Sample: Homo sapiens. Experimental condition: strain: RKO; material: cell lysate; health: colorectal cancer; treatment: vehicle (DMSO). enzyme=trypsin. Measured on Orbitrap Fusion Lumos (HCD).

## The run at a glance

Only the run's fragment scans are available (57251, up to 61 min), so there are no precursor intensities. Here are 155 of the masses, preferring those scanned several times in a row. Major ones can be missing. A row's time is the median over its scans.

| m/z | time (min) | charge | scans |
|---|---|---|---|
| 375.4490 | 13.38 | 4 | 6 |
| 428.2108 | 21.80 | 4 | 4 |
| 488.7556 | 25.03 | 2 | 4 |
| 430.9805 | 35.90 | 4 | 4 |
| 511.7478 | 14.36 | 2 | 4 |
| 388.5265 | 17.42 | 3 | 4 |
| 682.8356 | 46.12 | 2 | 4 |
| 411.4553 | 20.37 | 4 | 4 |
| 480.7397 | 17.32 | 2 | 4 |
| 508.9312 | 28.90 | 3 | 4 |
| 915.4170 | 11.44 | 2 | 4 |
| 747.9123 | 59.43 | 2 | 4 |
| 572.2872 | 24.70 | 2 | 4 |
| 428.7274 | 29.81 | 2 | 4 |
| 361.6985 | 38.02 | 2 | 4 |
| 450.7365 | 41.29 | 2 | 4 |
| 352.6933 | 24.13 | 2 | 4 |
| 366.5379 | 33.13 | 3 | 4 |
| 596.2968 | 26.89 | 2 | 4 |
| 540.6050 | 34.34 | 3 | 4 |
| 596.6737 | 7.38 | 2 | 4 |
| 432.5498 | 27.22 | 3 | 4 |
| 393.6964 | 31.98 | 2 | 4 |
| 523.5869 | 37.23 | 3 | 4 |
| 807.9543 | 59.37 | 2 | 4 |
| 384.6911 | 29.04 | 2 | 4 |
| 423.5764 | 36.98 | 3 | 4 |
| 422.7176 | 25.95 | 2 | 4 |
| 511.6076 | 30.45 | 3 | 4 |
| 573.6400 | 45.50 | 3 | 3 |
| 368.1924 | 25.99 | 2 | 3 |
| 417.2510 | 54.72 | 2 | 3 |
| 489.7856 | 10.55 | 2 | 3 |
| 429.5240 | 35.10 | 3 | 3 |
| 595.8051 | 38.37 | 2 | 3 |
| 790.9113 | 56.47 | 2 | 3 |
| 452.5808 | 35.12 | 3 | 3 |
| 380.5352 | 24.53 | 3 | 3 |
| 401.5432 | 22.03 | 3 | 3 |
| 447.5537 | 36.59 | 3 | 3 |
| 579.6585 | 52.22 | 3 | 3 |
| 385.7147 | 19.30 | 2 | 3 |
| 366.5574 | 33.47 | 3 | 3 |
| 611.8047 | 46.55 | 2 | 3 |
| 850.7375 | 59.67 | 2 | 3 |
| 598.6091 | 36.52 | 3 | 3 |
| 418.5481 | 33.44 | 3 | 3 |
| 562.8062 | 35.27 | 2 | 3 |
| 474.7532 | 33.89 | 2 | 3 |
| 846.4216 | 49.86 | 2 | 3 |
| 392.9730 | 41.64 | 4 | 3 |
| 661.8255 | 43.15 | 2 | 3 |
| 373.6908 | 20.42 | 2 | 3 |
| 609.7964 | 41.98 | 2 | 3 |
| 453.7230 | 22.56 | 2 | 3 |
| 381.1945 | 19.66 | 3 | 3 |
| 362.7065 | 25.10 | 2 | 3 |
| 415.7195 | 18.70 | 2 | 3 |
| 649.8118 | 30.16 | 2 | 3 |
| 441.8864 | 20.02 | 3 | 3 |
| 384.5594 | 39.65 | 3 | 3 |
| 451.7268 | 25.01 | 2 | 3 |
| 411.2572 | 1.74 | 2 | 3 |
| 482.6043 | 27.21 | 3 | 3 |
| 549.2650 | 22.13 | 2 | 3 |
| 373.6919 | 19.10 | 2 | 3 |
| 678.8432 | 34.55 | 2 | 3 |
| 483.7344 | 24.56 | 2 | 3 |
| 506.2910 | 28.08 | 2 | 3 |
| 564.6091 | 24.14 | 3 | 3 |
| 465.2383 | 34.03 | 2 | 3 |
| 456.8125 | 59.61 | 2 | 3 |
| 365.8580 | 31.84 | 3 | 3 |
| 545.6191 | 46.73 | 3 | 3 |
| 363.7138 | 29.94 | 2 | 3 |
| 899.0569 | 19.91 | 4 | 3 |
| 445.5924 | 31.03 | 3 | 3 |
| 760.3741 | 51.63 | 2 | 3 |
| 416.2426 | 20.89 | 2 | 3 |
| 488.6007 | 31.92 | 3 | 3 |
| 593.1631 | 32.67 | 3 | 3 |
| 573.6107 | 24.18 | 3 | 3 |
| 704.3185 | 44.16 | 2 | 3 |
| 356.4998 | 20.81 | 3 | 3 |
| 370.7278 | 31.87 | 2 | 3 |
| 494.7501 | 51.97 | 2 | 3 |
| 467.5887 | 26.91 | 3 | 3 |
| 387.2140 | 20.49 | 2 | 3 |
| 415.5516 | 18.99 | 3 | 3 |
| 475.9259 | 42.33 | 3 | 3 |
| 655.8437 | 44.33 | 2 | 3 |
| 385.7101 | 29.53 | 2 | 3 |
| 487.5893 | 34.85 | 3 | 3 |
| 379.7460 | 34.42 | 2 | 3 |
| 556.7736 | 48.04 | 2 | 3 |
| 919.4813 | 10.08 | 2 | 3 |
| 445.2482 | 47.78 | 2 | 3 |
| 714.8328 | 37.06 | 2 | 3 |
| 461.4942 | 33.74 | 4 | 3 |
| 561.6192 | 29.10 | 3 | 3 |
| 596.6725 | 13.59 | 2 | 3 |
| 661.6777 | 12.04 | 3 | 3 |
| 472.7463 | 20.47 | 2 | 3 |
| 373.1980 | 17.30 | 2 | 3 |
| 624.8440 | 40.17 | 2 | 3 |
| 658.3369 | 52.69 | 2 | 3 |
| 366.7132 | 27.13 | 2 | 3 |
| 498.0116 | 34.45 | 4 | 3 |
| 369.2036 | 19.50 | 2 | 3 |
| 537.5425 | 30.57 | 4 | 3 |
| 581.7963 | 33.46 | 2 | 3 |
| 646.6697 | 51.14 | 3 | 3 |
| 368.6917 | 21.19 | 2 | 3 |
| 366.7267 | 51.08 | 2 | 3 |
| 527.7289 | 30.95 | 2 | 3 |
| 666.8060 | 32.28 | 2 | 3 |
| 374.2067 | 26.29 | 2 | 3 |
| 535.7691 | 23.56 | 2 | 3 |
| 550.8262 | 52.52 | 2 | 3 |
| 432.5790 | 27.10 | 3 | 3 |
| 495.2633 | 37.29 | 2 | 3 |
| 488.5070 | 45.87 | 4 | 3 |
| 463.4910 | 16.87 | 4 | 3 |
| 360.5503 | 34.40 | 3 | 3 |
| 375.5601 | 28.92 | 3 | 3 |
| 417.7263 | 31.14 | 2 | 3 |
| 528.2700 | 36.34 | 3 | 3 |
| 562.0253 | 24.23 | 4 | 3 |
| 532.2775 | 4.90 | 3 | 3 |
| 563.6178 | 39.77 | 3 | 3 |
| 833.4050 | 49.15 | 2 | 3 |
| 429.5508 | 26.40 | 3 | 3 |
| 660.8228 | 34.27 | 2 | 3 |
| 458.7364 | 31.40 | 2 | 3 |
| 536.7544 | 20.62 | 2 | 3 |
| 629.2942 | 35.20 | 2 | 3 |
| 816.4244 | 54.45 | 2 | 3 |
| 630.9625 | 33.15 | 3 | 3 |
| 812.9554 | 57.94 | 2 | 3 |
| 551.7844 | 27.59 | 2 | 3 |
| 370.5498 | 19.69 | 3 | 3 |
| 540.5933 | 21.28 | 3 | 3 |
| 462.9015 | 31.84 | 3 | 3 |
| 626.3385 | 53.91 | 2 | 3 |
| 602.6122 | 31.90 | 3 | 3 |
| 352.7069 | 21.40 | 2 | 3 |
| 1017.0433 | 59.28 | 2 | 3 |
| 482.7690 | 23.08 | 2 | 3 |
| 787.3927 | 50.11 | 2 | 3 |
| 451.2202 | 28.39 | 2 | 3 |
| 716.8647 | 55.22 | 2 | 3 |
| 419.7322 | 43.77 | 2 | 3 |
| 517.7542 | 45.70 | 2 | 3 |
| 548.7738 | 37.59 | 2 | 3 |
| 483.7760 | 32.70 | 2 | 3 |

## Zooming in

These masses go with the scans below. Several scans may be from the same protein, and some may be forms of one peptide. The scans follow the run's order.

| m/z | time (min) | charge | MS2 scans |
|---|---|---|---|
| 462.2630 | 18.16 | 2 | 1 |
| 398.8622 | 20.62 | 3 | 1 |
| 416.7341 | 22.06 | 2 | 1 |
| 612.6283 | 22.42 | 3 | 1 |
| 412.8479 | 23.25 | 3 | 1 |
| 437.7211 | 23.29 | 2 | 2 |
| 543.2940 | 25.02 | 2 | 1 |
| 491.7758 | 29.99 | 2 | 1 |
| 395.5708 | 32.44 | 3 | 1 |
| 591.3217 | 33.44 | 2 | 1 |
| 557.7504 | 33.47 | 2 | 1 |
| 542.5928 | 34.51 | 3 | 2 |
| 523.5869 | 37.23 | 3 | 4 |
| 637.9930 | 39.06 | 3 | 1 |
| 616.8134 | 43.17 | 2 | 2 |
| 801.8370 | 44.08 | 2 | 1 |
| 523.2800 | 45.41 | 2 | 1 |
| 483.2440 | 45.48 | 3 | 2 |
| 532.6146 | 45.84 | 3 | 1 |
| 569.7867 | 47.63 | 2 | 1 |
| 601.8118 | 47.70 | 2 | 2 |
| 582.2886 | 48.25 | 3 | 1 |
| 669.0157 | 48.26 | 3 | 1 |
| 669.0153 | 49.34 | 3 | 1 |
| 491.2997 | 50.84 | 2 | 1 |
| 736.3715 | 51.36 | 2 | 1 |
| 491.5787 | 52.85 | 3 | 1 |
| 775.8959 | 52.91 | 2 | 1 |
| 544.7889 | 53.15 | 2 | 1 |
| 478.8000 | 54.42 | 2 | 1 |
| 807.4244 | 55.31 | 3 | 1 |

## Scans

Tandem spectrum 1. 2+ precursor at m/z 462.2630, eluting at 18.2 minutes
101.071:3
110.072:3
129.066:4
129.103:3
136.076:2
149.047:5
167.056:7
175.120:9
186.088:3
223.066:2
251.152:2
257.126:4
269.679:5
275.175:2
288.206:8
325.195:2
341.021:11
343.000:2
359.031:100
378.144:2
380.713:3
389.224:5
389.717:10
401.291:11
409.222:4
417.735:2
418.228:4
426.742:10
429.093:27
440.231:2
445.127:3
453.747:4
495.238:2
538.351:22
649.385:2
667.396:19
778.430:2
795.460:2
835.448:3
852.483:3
Ions assigned:
ion	m/z
y1+ +R	175.120
y2+ +L	288.206
y3+ +L	401.291
y4+ +H	538.351
y4++	269.679
y5+ +E	667.396
y6+ +Q	795.460
y7+ +G	852.483
y7++	426.742
b2+ +AG	129.066
b3+ +Q	257.126
y5-H2O+	649.385
y5-H2O++	325.195
y6-NH3+	778.430
y6-H2O++	389.224
y6-NH3++	389.717
y7-NH3+	835.448
y7-H2O++	417.735
y7-NH3++	418.228
a2+	101.071
precursor-NH3++	453.747
int GQ	186.088
int HL	251.152
imm H	110.072
Proposed peptide: AGQEHLLR
Chance of being right: 99%
Protein: UDP-N-acetylhexosamine pyrophosphorylase (UAP1, Q16222) (or a close relative)

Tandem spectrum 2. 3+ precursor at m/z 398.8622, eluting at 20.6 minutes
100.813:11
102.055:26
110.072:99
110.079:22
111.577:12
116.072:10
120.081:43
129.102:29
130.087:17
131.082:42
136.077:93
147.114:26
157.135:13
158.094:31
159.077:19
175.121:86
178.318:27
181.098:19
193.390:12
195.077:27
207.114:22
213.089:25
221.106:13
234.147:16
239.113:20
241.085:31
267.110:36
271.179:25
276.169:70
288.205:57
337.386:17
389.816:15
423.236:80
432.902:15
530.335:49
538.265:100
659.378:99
Ions assigned: -
Proposed peptide: unidentified

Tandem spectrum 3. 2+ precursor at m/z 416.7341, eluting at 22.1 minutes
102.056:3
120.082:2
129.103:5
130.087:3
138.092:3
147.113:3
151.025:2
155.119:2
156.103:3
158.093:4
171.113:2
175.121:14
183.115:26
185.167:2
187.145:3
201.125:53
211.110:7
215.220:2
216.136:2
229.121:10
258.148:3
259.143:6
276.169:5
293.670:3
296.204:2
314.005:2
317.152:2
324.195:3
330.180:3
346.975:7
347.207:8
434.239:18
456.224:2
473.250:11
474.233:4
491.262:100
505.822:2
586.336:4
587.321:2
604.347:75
Ions assigned:
ion	m/z
y1+ +R	175.121
y2+ +T	276.169
y3+ +A	347.207
y4+ +S	434.239
y5+ +G	491.262
y6+ +L	604.347
b2+ +EV	229.121
y1-NH3+	158.093
y2-NH3+	259.143
y3-NH3+	330.180
y5-H2O+	473.250
y5-NH3+	474.233
y6-H2O+	586.336
y6-NH3+	587.321
y6-H2O++	293.670
b2-H2O+	211.110
b3-H2O+	324.195
a1+	102.056
a2+	201.125
int LG	171.113
int LGS	258.148
Proposed peptide: EVLGSATR
Chance of being right: 99%
Protein: UDP-N-acetylhexosamine pyrophosphorylase (UAP1, Q16222)

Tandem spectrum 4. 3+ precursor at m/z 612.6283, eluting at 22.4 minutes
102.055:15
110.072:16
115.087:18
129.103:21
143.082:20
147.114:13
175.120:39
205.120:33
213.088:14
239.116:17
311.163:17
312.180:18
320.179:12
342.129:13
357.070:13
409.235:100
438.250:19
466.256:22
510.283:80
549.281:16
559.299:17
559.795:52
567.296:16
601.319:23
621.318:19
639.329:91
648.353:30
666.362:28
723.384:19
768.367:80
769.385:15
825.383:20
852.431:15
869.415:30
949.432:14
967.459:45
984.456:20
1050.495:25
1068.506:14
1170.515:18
Ions assigned:
ion	m/z
y1+ +R	175.120
y2+ +H	312.180
y3+ +P	409.235
y3++	205.120
y4+ +T	510.283
y5+ +E	639.329
y6+ +E	768.367
y7+ +T	869.415
y8+ +D	984.456
y10+ +GE	1170.515
b2+ +AA	143.082
b6+	567.296
b7+ +V	666.362
b8+ +G	723.384
b9+ +E	852.431
b10+ +D	967.459
b11+ +T	1068.506
y5-H2O+	621.318
y5-H2O++	311.163
b6-H2O+	549.281
b7-H2O+	648.353
b10-H2O+	949.432
b11-H2O+	1050.495
a2+	115.087
int HT	239.116
imm E	102.055
imm H	110.072
Proposed peptide: AASVHTVGEDTEETPHR
Chance of being right: 99%
Protein: Ribonucleases P/MRP protein subunit POP1 (POP1, Q99575)

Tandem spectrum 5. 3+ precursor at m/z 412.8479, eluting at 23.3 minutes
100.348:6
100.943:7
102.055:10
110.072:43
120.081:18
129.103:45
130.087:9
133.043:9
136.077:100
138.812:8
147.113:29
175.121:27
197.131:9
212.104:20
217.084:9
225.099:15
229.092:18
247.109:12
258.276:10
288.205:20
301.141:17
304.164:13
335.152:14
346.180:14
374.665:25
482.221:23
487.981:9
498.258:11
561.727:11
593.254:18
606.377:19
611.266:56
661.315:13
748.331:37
Ions assigned:
ion	m/z
y1+ +R	175.121
y2+ +C[Carbamidomethyl]	335.152
y3+ +F	482.221
y4+ +E	611.266
y5+ +H	748.331
y5++	374.665
b2+ +PN	212.104
y4-H2O+	593.254
y8-NH3++	561.727
int NN	229.092
imm E	102.055
imm H	110.072
imm F	120.081
imm C(cam)	133.043
imm Y	136.077
Proposed peptide: PNNYHEFC[Carbamidomethyl]R
Chance of being right: 99%
Protein: Exportin-7 (XPO7, Q9UIA9)

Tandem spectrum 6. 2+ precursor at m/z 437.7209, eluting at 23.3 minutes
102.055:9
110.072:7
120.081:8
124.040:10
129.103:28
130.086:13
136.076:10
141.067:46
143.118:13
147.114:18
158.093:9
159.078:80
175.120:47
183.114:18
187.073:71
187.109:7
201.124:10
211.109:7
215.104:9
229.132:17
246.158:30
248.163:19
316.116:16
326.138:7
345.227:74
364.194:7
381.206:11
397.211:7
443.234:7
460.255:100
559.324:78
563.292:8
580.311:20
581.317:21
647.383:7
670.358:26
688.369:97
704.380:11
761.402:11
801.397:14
Ions assigned:
ion	m/z
y1+ +R	175.120
y2+ +A	246.158
y3+ +V	345.227
y4+ +D	460.255
y5+ +V	559.324
y6+ +E	688.369
b2+ +GE	187.073
b3+ +E	316.116
y1-NH3+	158.093
y2-NH3+	229.132
y6-H2O+	670.358
a2+	159.078
int VD-CO	187.109
int VD	215.104
imm E	102.055
Proposed peptide: GEEVDVAR
Chance of being right: 99%
Protein: N(G),N(G)-dimethylarginine dimethylaminohydrolase 1 (DDAH1, O94760)

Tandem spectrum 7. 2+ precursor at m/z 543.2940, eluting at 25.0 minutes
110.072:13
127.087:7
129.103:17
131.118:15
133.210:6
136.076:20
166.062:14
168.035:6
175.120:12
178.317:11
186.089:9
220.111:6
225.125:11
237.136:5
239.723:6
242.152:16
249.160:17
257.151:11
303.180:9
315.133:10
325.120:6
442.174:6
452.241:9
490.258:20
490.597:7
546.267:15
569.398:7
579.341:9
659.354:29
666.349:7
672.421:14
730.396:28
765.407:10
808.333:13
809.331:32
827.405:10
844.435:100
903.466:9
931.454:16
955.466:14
Ions assigned:
ion	m/z
y1+ +R	175.120
y2+ +Q	303.180
y4+ +NE	546.267
y5+ +L	659.354
y6+ +A	730.396
y7+ +N	844.435
b2+ +LQ	242.152
y7-NH3+	827.405
y8-NH3+	955.466
b2-NH3+	225.125
int NA	186.089
Proposed peptide: LQNALNEQR
Chance of being right: 99%
Protein: Nuclear mitotic apparatus protein 1 (NUMA1, Q14980)

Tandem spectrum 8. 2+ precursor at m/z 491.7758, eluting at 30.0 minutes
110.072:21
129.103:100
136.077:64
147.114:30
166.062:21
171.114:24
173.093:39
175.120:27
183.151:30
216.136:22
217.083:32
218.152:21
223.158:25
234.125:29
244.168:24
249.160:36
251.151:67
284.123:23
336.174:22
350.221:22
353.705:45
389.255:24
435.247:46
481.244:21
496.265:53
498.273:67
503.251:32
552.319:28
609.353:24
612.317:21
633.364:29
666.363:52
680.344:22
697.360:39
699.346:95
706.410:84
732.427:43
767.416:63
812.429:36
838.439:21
Ions assigned:
ion	m/z
y1+ +R	175.120
y4+ +PPQ[Deamidated]	498.273
y5+ +N	612.317
y6+ +S	699.346
y7+ +I	812.429
b2+ +VA	171.114
y4-NH3+	481.244
Proposed peptide: VAISNPPQ[Deamidated]R
Chance of being right: 95%
Protein: Spliceosome associated factor 3, U4/U6 recycling protein (SART3, Q15020)

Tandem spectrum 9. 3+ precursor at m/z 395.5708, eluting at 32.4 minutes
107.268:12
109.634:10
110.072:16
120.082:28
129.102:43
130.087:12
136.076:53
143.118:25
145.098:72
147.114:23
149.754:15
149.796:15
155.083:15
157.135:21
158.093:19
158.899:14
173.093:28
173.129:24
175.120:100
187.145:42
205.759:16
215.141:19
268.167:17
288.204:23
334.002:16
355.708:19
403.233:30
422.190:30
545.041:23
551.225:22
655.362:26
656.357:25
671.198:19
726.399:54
Ions assigned: -
Proposed peptide: none found

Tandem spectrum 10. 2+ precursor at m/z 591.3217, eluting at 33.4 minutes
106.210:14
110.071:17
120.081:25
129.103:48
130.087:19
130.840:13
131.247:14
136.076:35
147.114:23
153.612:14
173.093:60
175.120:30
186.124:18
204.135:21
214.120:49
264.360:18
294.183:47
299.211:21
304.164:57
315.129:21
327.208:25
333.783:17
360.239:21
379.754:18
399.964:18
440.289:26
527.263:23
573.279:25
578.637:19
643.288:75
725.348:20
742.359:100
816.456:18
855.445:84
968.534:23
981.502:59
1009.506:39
Ions assigned:
ion	m/z
y1+ +R	175.120
y2+ +E	304.164
y5+ +SHD	643.288
y6+ +V	742.359
y7+ +L	855.445
y8+ +I	968.534
b3+ +GGV	214.120
b4+ +I	327.208
b5+ +L	440.289
a3+	186.124
a4+	299.211
imm H	110.071
Proposed peptide: GGVILVSHDER
Chance of being right: 99%
Protein: ATP-binding cassette sub-family F member 3 (ABCF3, Q9NUQ8)

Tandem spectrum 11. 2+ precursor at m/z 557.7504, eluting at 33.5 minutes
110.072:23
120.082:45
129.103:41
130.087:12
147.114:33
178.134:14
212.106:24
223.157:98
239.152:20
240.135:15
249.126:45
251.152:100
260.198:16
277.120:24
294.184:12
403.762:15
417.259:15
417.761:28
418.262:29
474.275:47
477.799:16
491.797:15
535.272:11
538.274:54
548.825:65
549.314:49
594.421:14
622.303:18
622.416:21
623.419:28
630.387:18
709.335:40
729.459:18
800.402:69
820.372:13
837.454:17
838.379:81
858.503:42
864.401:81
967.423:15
Ions assigned:
ion	m/z
y4+	535.272
y5+ +S	622.303
y6+ +S	709.335
y7+ +E	838.379
y8+ +E	967.423
b2+ +FE	277.120
y7-H2O+	820.372
a2+	249.126
imm F	120.082
Proposed peptide: FEESSSLC[Carbamidomethyl]R
Chance of being right: 99%
Protein: NudC domain-containing protein 1 (NUDCD1, Q96RS6)

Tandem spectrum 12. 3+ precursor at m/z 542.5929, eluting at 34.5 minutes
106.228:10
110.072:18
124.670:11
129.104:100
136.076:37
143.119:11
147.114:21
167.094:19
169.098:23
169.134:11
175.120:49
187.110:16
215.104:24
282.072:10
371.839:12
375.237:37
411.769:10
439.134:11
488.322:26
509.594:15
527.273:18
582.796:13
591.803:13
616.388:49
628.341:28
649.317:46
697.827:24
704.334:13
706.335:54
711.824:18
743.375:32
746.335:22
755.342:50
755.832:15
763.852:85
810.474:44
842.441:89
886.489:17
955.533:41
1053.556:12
Ions assigned:
ion	m/z
y1+ +R	175.120
y3+ +SL	375.237
y4+ +L	488.322
y5+ +Q	616.388
y6+ +H[Carbamidomethyl]	810.474
y8+ +NE	1053.556
y8++	527.273
y9++ +E	591.803
y10++ +D	649.317
y11++ +N	706.335
y12++ +D	763.852
b2+ +VD	215.104
y9-H2O++	582.796
y11-NH3++	697.827
y12-NH3++	755.342
a2+	187.110
imm H	110.072
Proposed peptide: VDNDENEH[Carbamidomethyl]QLSLR
Chance of being right: 75%
Close rivals: another sequence or form (25%)
Protein: Nucleophosmin (NPM1, P06748), if the peptide is right

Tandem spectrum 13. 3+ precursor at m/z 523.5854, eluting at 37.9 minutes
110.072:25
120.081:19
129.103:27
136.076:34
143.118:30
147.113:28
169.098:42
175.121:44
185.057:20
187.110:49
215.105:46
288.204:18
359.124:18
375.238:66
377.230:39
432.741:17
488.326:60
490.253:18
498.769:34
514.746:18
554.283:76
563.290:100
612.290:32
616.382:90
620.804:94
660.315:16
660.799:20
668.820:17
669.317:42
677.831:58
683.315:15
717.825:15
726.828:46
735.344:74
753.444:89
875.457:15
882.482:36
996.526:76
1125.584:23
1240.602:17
Ions assigned:
ion	m/z
y1+ +R	175.121
y2+ +L	288.204
y3+ +S	375.238
y4+ +L	488.326
y5+ +Q	616.382
y6+ +H	753.444
y6++	377.230
y7+ +E	882.482
y8+ +N	996.526
y8++	498.769
y9+ +E	1125.584
y9++	563.290
y10+ +D	1240.602
y10++	620.804
y11++ +N	677.831
y12++ +D	735.344
b2+ +VD	215.105
y7-H2O++	432.741
y8-NH3++	490.253
y9-H2O++	554.283
y10-NH3++	612.290
y11-H2O++	668.820
y11-NH3++	669.317
y12-NH3++	726.828
a2+	187.110
int NDE	359.124
imm H	110.072
Proposed peptide: VDNDENEHQLSLR
Chance of being right: 99%
Protein: Nucleophosmin (NPM1, P06748)

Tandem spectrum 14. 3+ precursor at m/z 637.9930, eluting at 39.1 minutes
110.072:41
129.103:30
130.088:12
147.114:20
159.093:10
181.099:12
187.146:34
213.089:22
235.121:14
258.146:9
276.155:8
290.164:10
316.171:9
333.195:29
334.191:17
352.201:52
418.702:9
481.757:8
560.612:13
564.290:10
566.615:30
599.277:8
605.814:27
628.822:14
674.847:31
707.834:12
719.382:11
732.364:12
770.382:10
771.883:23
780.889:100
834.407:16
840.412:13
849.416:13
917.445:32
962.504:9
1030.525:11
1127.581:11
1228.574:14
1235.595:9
Ions assigned:
ion	m/z
y1+ +K	147.114
y2+ +W	333.195
y5+ +KEQ[Deamidated]	719.382
y6+ +D	834.407
y7+ +K	962.504
y7++	481.757
y10+ +GTD	1235.595
y11++ +L	674.847
y12++ +D	732.364
y13++ +P	780.889
y14++ +H	849.416
y14+++	566.615
b3+ +TLH	352.201
y1-H2O+	129.103
y1-NH3+	130.088
y2-NH3+	316.171
y13-H2O++	771.883
y14-H2O++	840.412
b3-H2O+	334.191
a2+	187.146
int PD	213.089
int HP	235.121
int KE	258.146
int PDLGTD	599.277
imm H	110.072
imm W	159.093
Proposed peptide: TLHPDLGTDKDKEQ[Deamidated]WK
Chance of being right: 95%
Protein: L-lactate dehydrogenase A chain (LDHA, P00338)

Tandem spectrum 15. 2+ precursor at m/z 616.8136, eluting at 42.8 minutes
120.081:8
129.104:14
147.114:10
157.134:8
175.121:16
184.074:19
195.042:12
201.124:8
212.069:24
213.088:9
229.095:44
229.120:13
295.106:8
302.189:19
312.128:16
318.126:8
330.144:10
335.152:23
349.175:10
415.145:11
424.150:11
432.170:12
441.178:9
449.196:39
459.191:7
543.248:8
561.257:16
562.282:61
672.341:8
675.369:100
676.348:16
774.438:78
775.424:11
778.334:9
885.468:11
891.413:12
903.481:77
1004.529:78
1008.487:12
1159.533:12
Ions assigned:
ion	m/z
y1+ +R	175.121
y2+ +C[Carbamidomethyl]	335.152
y3+ +N	449.196
y4+ +I	562.282
y5+ +L	675.369
y6+ +V	774.438
y7+ +Q[Deamidated]	903.481
y8+ +T	1004.529
b2+ +NN	229.095
b3+ +T	330.144
b4+ +Q[Deamidated]	459.191
y2-NH3+	318.126
y3-NH3+	432.170
b2-NH3+	212.069
b4-H2O+	441.178
int Q[Deamidated]V-CO	201.124
int Q[Deamidated]V	229.120
Proposed peptide: NNTQ[Deamidated]VLINC[Carbamidomethyl]R
Chance of being right: 99%
Protein: Small nuclear ribonucleoprotein Sm D2 (SNRPD2, P62316)

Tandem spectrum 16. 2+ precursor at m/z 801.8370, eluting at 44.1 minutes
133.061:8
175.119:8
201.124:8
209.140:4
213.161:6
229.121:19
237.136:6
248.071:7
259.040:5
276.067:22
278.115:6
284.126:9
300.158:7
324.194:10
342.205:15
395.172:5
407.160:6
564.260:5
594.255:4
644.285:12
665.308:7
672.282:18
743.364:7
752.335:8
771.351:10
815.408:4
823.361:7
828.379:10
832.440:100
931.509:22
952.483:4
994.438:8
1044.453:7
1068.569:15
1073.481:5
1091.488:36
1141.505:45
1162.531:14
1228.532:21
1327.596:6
Ions assigned:
ion	m/z
y1+ +R	175.119
y5+	564.260
y6+ +T	665.308
y7+ +Y	828.379
y9+ +SE	1044.453
y10+ +P	1141.505
y11+ +S	1228.532
y12+ +V	1327.596
b2+ +DC[Carbamidomethyl]	276.067
a2+	248.071
Proposed peptide: DC[Carbamidomethyl]VSPSEYTAAC[Carbamidomethyl]SR
Chance of being right: 99%
Protein: Vacuolar protein sorting-associated protein 28 homolog (VPS28, Q9UK41)

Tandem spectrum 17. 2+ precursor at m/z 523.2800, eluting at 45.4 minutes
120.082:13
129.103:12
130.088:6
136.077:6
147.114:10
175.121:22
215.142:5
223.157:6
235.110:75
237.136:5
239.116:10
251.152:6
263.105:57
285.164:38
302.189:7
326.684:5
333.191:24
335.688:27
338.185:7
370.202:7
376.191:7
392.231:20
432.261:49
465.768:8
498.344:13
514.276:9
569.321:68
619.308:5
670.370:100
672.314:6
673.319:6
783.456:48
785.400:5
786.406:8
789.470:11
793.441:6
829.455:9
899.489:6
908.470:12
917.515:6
Ions assigned:
ion	m/z
y1+ +R	175.121
y3+ +SA	333.191
y4+ +V	432.261
y5+ +H	569.321
y5++	285.164
y6+ +T	670.370
y6++	335.688
y7+ +L	783.456
y7++	392.231
y8++ +F	465.768
b2+ +DF	263.105
b3+ +L	376.191
y6-H2O++	326.684
a2+	235.110
precursor-H2O++	514.276
int LT	215.142
int HV	237.136
int TH	239.116
int THV	338.185
imm F	120.082
Proposed peptide: DFLTHVSAR
Chance of being right: 99%
Protein: Phosphoribosylformylglycinamidine synthase (PFAS, O15067)

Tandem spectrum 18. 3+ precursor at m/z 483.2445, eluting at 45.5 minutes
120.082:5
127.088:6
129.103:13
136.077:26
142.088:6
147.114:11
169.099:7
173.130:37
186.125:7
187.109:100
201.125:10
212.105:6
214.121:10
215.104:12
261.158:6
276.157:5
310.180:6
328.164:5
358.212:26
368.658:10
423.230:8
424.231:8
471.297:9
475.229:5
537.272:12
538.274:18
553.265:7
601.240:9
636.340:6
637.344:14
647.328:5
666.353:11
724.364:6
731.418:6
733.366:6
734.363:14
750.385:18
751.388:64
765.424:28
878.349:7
Ions assigned:
ion	m/z
y1+ +K	147.114
y2+ +N	261.158
y3+ +P	358.212
y4+ +L	471.297
b6+	601.240
b8+ +YN	878.349
y1-H2O+	129.103
imm Y	136.077
Proposed peptide: GGAHDYYNVLPNK
Chance of being right: 90%
Protein: Xaa-Arg dipeptidase (PM20D2, Q8IYS1)

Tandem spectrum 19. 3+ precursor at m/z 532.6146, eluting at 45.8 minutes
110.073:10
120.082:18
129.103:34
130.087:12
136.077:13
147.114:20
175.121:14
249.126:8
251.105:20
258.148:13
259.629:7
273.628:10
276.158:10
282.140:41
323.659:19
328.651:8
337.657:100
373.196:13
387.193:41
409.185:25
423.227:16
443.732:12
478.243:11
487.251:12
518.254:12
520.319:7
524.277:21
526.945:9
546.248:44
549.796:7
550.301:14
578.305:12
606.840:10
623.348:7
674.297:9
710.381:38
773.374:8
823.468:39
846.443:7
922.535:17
Ions assigned:
ion	m/z
y1+ +K	147.114
y2+ +E	276.158
y3+ +F	423.227
y4+ +T	524.277
y5+ +V	623.348
y6+ +S	710.381
y7+ +I	823.468
y8+ +V	922.535
b4+	409.185
b5+ +H	546.248
b5++	273.628
b6++ +Q	337.657
b7+ +V	773.374
b7++	387.193
b8++ +I	443.732
b9++ +S	487.251
y1-H2O+	129.103
y1-NH3+	130.087
y2-H2O+	258.148
b6-H2O++	328.651
b9-H2O++	478.243
b11-H2O++	578.305
a5+	518.254
precursor-NH3+++	526.945
int TF	249.126
imm H	110.073
imm F	120.082
Proposed peptide: HGVDHQVISVTFEK
Chance of being right: 99%
Protein: Spliceosome associated factor 3, U4/U6 recycling protein (SART3, Q15020)

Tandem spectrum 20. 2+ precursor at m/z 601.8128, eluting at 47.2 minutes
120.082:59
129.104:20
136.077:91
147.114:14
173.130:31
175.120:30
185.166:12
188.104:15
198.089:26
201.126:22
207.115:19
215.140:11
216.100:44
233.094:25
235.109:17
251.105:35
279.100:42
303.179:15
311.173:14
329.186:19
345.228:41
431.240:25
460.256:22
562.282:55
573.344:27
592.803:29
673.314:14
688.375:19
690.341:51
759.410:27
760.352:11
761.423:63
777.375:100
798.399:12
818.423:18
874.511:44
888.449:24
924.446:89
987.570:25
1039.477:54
Ions assigned:
ion	m/z
y1+ +R	175.120
y3+ +RE	460.256
y4+ +I	573.344
y5+ +D	688.375
b2+ +TN	216.100
b3+ +L	329.186
b2-H2O+	198.089
b3-H2O+	311.173
a2+	188.104
precursor-H2O++	592.803
Proposed peptide: TNLADDIRER
Chance of being right: 98%
Protein: Patched domain-containing protein 3 (PTCHD3, Q3KNS1)

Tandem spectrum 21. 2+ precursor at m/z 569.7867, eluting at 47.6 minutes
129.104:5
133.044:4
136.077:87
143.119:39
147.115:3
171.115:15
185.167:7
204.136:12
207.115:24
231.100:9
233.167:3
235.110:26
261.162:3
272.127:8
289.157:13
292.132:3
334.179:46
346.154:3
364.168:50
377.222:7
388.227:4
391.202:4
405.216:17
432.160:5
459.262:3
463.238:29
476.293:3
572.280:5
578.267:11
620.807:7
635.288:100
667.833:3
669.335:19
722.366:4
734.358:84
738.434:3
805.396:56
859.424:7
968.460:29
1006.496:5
Ions assigned:
ion	m/z
y1+ +K	147.115
y2+ +G	204.136
y3+ +C[Carbamidomethyl]	364.168
y4+ +V	463.238
y5+ +D	578.267
y6+ +G	635.288
y7+ +V	734.358
y8+ +A	805.396
y9+ +Y	968.460
b2+ +GI	171.115
b3+ +Y	334.179
b4+ +A	405.216
y1-H2O+	129.104
a2+	143.119
a4+	377.222
int YA-CO	207.115
int YA	235.110
int VGD	272.127
int YAVG	391.202
int GDVC[Carbamidomethyl]	432.160
imm C(cam)	133.044
imm Y	136.077
Proposed peptide: GIYAVGDVC[Carbamidomethyl]GK
Chance of being right: 99%
Protein: Glutathione reductase, mitochondrial (GSR, P00390)

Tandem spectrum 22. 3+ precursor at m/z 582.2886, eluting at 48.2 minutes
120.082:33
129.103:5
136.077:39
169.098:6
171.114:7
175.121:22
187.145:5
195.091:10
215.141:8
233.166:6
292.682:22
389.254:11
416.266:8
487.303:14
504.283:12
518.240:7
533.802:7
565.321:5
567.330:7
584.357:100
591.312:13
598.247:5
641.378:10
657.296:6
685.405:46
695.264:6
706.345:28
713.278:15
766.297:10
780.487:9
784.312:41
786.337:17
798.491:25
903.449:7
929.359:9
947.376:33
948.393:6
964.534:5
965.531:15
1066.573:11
Ions assigned:
ion	m/z
y1+ +R	175.121
y3+ +IQ	416.266
y4+ +A	487.303
y5+ +P	584.357
y5++	292.682
y6+ +T	685.405
y7+ +L	798.491
b2+ +GH	195.091
b6+	598.247
b7+ +D	713.278
b8+ +A	784.312
b9+ +Y	947.376
y5-NH3+	567.330
y7-H2O+	780.487
b7-H2O+	695.264
b8-H2O+	766.297
b9-H2O+	929.359
int PA	169.098
int LT-CO	187.145
int LT	215.141
imm Y	136.077
Proposed peptide: GHTAC[Carbamidomethyl]ADAYLTPAIQR
Chance of being right: 99%
Protein: 5-oxoprolinase (OPLAH, O14841)

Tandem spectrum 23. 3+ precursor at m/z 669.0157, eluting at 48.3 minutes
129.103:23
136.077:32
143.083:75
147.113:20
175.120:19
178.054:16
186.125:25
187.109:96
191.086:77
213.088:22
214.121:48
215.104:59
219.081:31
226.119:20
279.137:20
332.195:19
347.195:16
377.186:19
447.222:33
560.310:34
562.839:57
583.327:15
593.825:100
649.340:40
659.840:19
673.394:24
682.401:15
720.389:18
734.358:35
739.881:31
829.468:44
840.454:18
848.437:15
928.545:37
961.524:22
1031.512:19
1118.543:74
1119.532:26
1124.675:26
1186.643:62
Ions assigned:
ion	m/z
y1+ +K	147.113
y3+ +AQ[Deamidated]	347.195
y5+ +HV	583.327
y6+ +H	720.389
y7+ +Q	848.437
y8+ +L	961.524
y10+ +PQ	1186.643
y10++	593.825
y12++ +YE	739.881
b2+ +DV	215.104
y1-H2O+	129.103
y11-H2O++	649.340
a2+	187.109
int NVY	377.186
imm Y	136.077
Proposed peptide: DVVNVYEPQLQHHVAQ[Deamidated]K
Chance of being right: 98%
Protein: UDP-N-acetylhexosamine pyrophosphorylase (UAP1, Q16222)

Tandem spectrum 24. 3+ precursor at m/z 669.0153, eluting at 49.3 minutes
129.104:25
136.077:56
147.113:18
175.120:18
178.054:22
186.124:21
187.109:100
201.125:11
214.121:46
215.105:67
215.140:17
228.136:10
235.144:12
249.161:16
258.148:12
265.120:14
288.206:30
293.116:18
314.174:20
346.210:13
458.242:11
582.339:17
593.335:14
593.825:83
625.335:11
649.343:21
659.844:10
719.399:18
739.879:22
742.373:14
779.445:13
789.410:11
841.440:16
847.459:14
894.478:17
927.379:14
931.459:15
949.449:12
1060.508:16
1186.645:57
The same precursor as scan 23. A modification may sit on another residue here, which would move the fragments between the two sites. The peaks in common include scan 23's b2+, y1+, y10+, y10++ and y12++.
Ions assigned:
ion	m/z
y1+ +K	147.113
y3+ +AQ	346.210
y5+ +HV	582.339
y6+ +H	719.399
y7+ +Q	847.459
y10+ +PQ[Deamidated]L	1186.645
y10++	593.825
y12++ +YE	739.879
y13++ +V	789.410
b2+ +DV	215.105
b3+ +V	314.174
y1-H2O+	129.104
y2-NH3+	258.148
y11-H2O++	649.343
a2+	187.109
int VN-CO	186.124
int VN	214.121
int YE-CO	265.120
int YE	293.116
int PQ[Deamidated]LQHH	742.373
imm Y	136.077
Proposed peptide: DVVNVYEPQ[Deamidated]LQHHVAQK
Chance of being right: 90%
Protein: UDP-N-acetylhexosamine pyrophosphorylase (UAP1, Q16222)

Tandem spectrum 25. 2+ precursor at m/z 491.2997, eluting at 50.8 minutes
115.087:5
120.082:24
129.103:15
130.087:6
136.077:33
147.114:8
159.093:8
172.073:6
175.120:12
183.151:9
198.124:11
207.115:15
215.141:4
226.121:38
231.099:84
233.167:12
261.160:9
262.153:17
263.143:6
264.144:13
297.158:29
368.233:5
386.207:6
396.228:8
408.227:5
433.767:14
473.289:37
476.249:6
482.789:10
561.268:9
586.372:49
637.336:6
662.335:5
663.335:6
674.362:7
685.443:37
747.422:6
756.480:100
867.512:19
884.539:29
Ions assigned:
ion	m/z
y1+ +R	175.120
y4+ +GLQ	473.289
y5+ +L	586.372
y7+ +LG	756.480
y8+ +Q	884.539
b2+ +PQ	226.121
b4+ +LG	396.228
y8-NH3+	867.512
a2+	198.124
a4+	368.233
precursor-NH3++	482.789
Proposed peptide: PQLGLGLQR
Chance of being right: 75%
Close rivals: another sequence or form (25%)

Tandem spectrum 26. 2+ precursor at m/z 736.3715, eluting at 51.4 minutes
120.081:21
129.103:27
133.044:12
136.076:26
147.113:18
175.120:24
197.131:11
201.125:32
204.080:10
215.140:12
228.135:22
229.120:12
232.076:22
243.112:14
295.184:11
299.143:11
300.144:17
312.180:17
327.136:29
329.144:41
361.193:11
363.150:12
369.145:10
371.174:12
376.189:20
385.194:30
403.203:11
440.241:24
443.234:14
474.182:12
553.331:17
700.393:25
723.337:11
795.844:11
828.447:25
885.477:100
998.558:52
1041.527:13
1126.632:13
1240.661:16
Ions assigned:
ion	m/z
y1+ +R	175.120
y2+ +H	312.180
y3+ +Q	440.241
y4+ +L	553.331
y5+ +F	700.393
y6+ +Q	828.447
y7+ +G	885.477
y7++	443.234
y8+ +L	998.558
y9+ +Q	1126.632
y10+ +N	1240.661
b2+ +AC[Carbamidomethyl]	232.076
b4+ +NQ	474.182
a2+	204.080
int NQ	243.112
imm F	120.081
imm C(cam)	133.044
Proposed peptide: AC[Carbamidomethyl]NQLGQFLQHR
Chance of being right: 99%
Protein: AP-2 complex subunit alpha-1 (AP2A1, O95782) (or a close relative)

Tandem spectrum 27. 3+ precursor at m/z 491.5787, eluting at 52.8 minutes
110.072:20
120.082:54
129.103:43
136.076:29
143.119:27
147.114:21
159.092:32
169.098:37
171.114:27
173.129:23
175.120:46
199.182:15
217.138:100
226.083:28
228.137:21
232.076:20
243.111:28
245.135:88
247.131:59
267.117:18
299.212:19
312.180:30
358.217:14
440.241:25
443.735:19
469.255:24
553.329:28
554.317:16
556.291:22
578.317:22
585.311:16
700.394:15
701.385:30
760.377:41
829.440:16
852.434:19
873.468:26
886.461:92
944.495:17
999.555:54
Compared with scan 26, this peptide measures about 0.99 Da heavier. The peaks in common include that scan's b2+, y1+, y2+, y3+, y4+ and y5+. Shifted by that mass, divided by the ion's charge: that scan's y6+ to 829.440, y7+ to 886.461, y7++ to 443.735, y8+ to 999.555.
Ions assigned:
ion	m/z
y1+ +R	175.120
y2+ +H	312.180
y3+ +Q	440.241
y4+ +L	553.329
y5+ +F	700.394
y6+ +Q[Deamidated]	829.440
y7+ +G	886.461
y7++	443.735
y8+ +L	999.555
b2+ +AC[Carbamidomethyl]	232.076
imm H	110.072
imm F	120.082
Proposed peptide: AC[Carbamidomethyl]NQLGQ[Deamidated]FLQHR
Chance of being right: 98%
Protein: AP-2 complex subunit alpha-1 (AP2A1, O95782) (or a close relative)

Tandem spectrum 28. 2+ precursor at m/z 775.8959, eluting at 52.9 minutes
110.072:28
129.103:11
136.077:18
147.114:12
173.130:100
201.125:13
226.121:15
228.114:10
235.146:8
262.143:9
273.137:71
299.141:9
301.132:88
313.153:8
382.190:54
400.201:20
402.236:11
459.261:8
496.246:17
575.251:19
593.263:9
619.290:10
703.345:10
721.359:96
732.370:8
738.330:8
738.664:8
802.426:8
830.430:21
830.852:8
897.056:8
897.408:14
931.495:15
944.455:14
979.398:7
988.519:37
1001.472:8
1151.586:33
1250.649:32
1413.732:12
Ions assigned:
ion	m/z
y1+ +K	147.114
y2+ +D	262.143
y4+ +SF	496.246
y6+ +PQ	721.359
y8+ +PL	931.495
y9+ +G	988.519
y10+ +Y	1151.586
y11+ +V	1250.649
y12+ +Y	1413.732
b2+ +HY	301.132
b3+ +V	400.201
b7+	830.430
y1-H2O+	129.103
y6-H2O+	703.345
b3-H2O+	382.190
a2+	273.137
int PQ	226.121
int PQS	313.153
int PQSFD	575.251
imm H	110.072
imm Y	136.077
Proposed peptide: HYVYGPLPQSFDK
Chance of being right: 99%
Protein: Cytochrome c oxidase subunit 4 isoform 1, mitochondrial (COX4I1, P13073)

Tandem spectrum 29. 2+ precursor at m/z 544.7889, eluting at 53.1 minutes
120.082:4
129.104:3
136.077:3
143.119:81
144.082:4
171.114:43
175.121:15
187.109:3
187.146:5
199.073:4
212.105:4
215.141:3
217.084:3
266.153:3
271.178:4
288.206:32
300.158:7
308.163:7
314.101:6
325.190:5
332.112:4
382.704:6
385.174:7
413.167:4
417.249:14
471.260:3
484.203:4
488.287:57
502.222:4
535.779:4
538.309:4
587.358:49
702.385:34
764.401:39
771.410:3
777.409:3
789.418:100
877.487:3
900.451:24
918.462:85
Ions assigned:
ion	m/z
y1+ +R	175.121
y2+ +L	288.206
y3+ +E	417.249
y4+ +A	488.287
y5+ +V	587.358
y6+ +D	702.385
y7+ +S	789.418
y8+ +E	918.462
b2+ +GL	171.114
b3+ +E	300.158
b5+ +SD	502.222
y2-NH3+	271.178
y4-NH3+	471.260
y7-H2O+	771.410
y8-H2O+	900.451
a2+	143.119
precursor-H2O++	535.779
int ES-H2O	199.073
int ES	217.084
int ESD-H2O	314.101
int ESD	332.112
Proposed peptide: GLESDVAELR
Chance of being right: 99%
Protein: Lamin-B2 (LMNB2, Q03252)

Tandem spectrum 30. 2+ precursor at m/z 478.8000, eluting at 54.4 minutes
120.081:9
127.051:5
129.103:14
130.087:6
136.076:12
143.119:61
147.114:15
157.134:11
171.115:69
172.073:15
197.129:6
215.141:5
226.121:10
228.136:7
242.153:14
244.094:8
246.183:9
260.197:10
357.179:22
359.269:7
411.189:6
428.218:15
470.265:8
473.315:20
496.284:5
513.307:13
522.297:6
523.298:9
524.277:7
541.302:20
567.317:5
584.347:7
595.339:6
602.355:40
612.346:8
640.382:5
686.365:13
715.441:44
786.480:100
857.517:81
Ions assigned:
ion	m/z
y1+ +K	147.114
y2+ +V	246.183
y3+ +L	359.269
y4+ +N	473.315
y5+ +Q[Deamidated]	602.355
y6+ +L	715.441
y7+ +A	786.480
y8+ +A	857.517
b2+ +VA	171.115
b3+ +A	242.153
y1-H2O+	129.103
y1-NH3+	130.087
a2+	143.119
int NL	228.136
int Q[Deamidated]N	244.094
int LQ[Deamidated]N	357.179
int ALQ[Deamidated]N	428.218
int LQ[Deamidated]NL	470.265
Proposed peptide: VAALQ[Deamidated]NLVK
Chance of being right: 90%
Protein: Importin subunit beta-1 (KPNB1, Q14974)

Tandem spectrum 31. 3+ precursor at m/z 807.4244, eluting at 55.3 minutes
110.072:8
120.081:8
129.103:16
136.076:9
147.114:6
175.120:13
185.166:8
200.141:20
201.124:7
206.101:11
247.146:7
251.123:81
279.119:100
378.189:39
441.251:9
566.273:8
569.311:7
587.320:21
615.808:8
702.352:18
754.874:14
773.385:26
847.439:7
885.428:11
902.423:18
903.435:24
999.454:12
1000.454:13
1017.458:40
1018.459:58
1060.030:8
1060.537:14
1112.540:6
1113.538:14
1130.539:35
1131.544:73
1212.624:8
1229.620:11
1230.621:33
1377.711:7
Ions assigned: -
Proposed peptide: no reliable match

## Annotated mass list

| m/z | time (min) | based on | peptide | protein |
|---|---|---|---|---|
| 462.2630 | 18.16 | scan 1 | AGQEHLLR | UAP1 (or a close relative) |
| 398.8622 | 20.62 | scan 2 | unlabelled | - |
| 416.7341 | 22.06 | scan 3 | EVLGSATR | UAP1 |
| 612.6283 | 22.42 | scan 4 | AASVHTVGEDTEETPHR | POP1 |
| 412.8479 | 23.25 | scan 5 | PNNYHEFC[Carbamidomethyl]R | XPO7 |
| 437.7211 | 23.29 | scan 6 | GEEVDVAR | DDAH1 |
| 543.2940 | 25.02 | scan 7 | LQNALNEQR | NUMA1 |
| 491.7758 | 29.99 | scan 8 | VAISNPPQ[Deamidated]R | SART3 |
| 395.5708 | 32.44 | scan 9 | unlabelled | - |
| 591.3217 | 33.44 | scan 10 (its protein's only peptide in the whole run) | GGVILVSHDER | ABCF3 (rests on one peptide) |
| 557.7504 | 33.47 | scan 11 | FEESSSLC[Carbamidomethyl]R | NUDCD1 |
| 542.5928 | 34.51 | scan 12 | VDNDENEH[Carbamidomethyl]QLSLR (uncertain) | NPM1, if the peptide is right |
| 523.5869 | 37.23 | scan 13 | VDNDENEHQLSLR | NPM1 |
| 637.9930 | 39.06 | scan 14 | TLHPDLGTDKDKEQ[Deamidated]WK | LDHA |
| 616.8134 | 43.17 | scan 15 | NNTQ[Deamidated]VLINC[Carbamidomethyl]R | SNRPD2 |
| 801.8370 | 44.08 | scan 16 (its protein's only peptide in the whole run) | DC[Carbamidomethyl]VSPSEYTAAC[Carbamidomethyl]SR | VPS28 (rests on one peptide) |
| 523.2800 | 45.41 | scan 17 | DFLTHVSAR | PFAS |
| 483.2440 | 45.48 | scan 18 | GGAHDYYNVLPNK | PM20D2 |
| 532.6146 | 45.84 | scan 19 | HGVDHQVISVTFEK | SART3 |
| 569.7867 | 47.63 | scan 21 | GIYAVGDVC[Carbamidomethyl]GK | GSR |
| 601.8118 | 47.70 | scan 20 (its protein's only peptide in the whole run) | TNLADDIRER | PTCHD3 (rests on one peptide) |
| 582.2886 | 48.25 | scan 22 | GHTAC[Carbamidomethyl]ADAYLTPAIQR | OPLAH |
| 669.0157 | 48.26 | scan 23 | DVVNVYEPQLQHHVAQ[Deamidated]K | UAP1 |
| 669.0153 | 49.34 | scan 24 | DVVNVYEPQ[Deamidated]LQHHVAQK | UAP1 |
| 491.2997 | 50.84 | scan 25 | PQLGLGLQR (uncertain) | - |
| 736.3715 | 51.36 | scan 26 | AC[Carbamidomethyl]NQLGQFLQHR | AP2A1 (or a close relative) |
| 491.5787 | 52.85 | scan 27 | AC[Carbamidomethyl]NQLGQ[Deamidated]FLQHR | AP2A1 (or a close relative) |
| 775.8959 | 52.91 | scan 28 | HYVYGPLPQSFDK | COX4I1 |
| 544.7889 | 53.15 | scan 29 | GLESDVAELR | LMNB2 |
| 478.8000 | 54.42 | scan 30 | VAALQ[Deamidated]NLVK | KPNB1 |
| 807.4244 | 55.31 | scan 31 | unlabelled | - |

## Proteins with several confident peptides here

- Scans 1, 3, 23 and 24: 3 peptides of UDP-N-acetylhexosamine pyrophosphorylase (UAP1, Q16222). These scans cover residues 13-20, 75-82 and 340-356 of its 522 residues. 1 of the peptides could also come from a close relative.
- Scans 8 and 19: 2 peptides of Spliceosome associated factor 3, U4/U6 recycling protein (SART3, Q15020). These scans cover residues 392-405 and 873-881 of its 963 residues.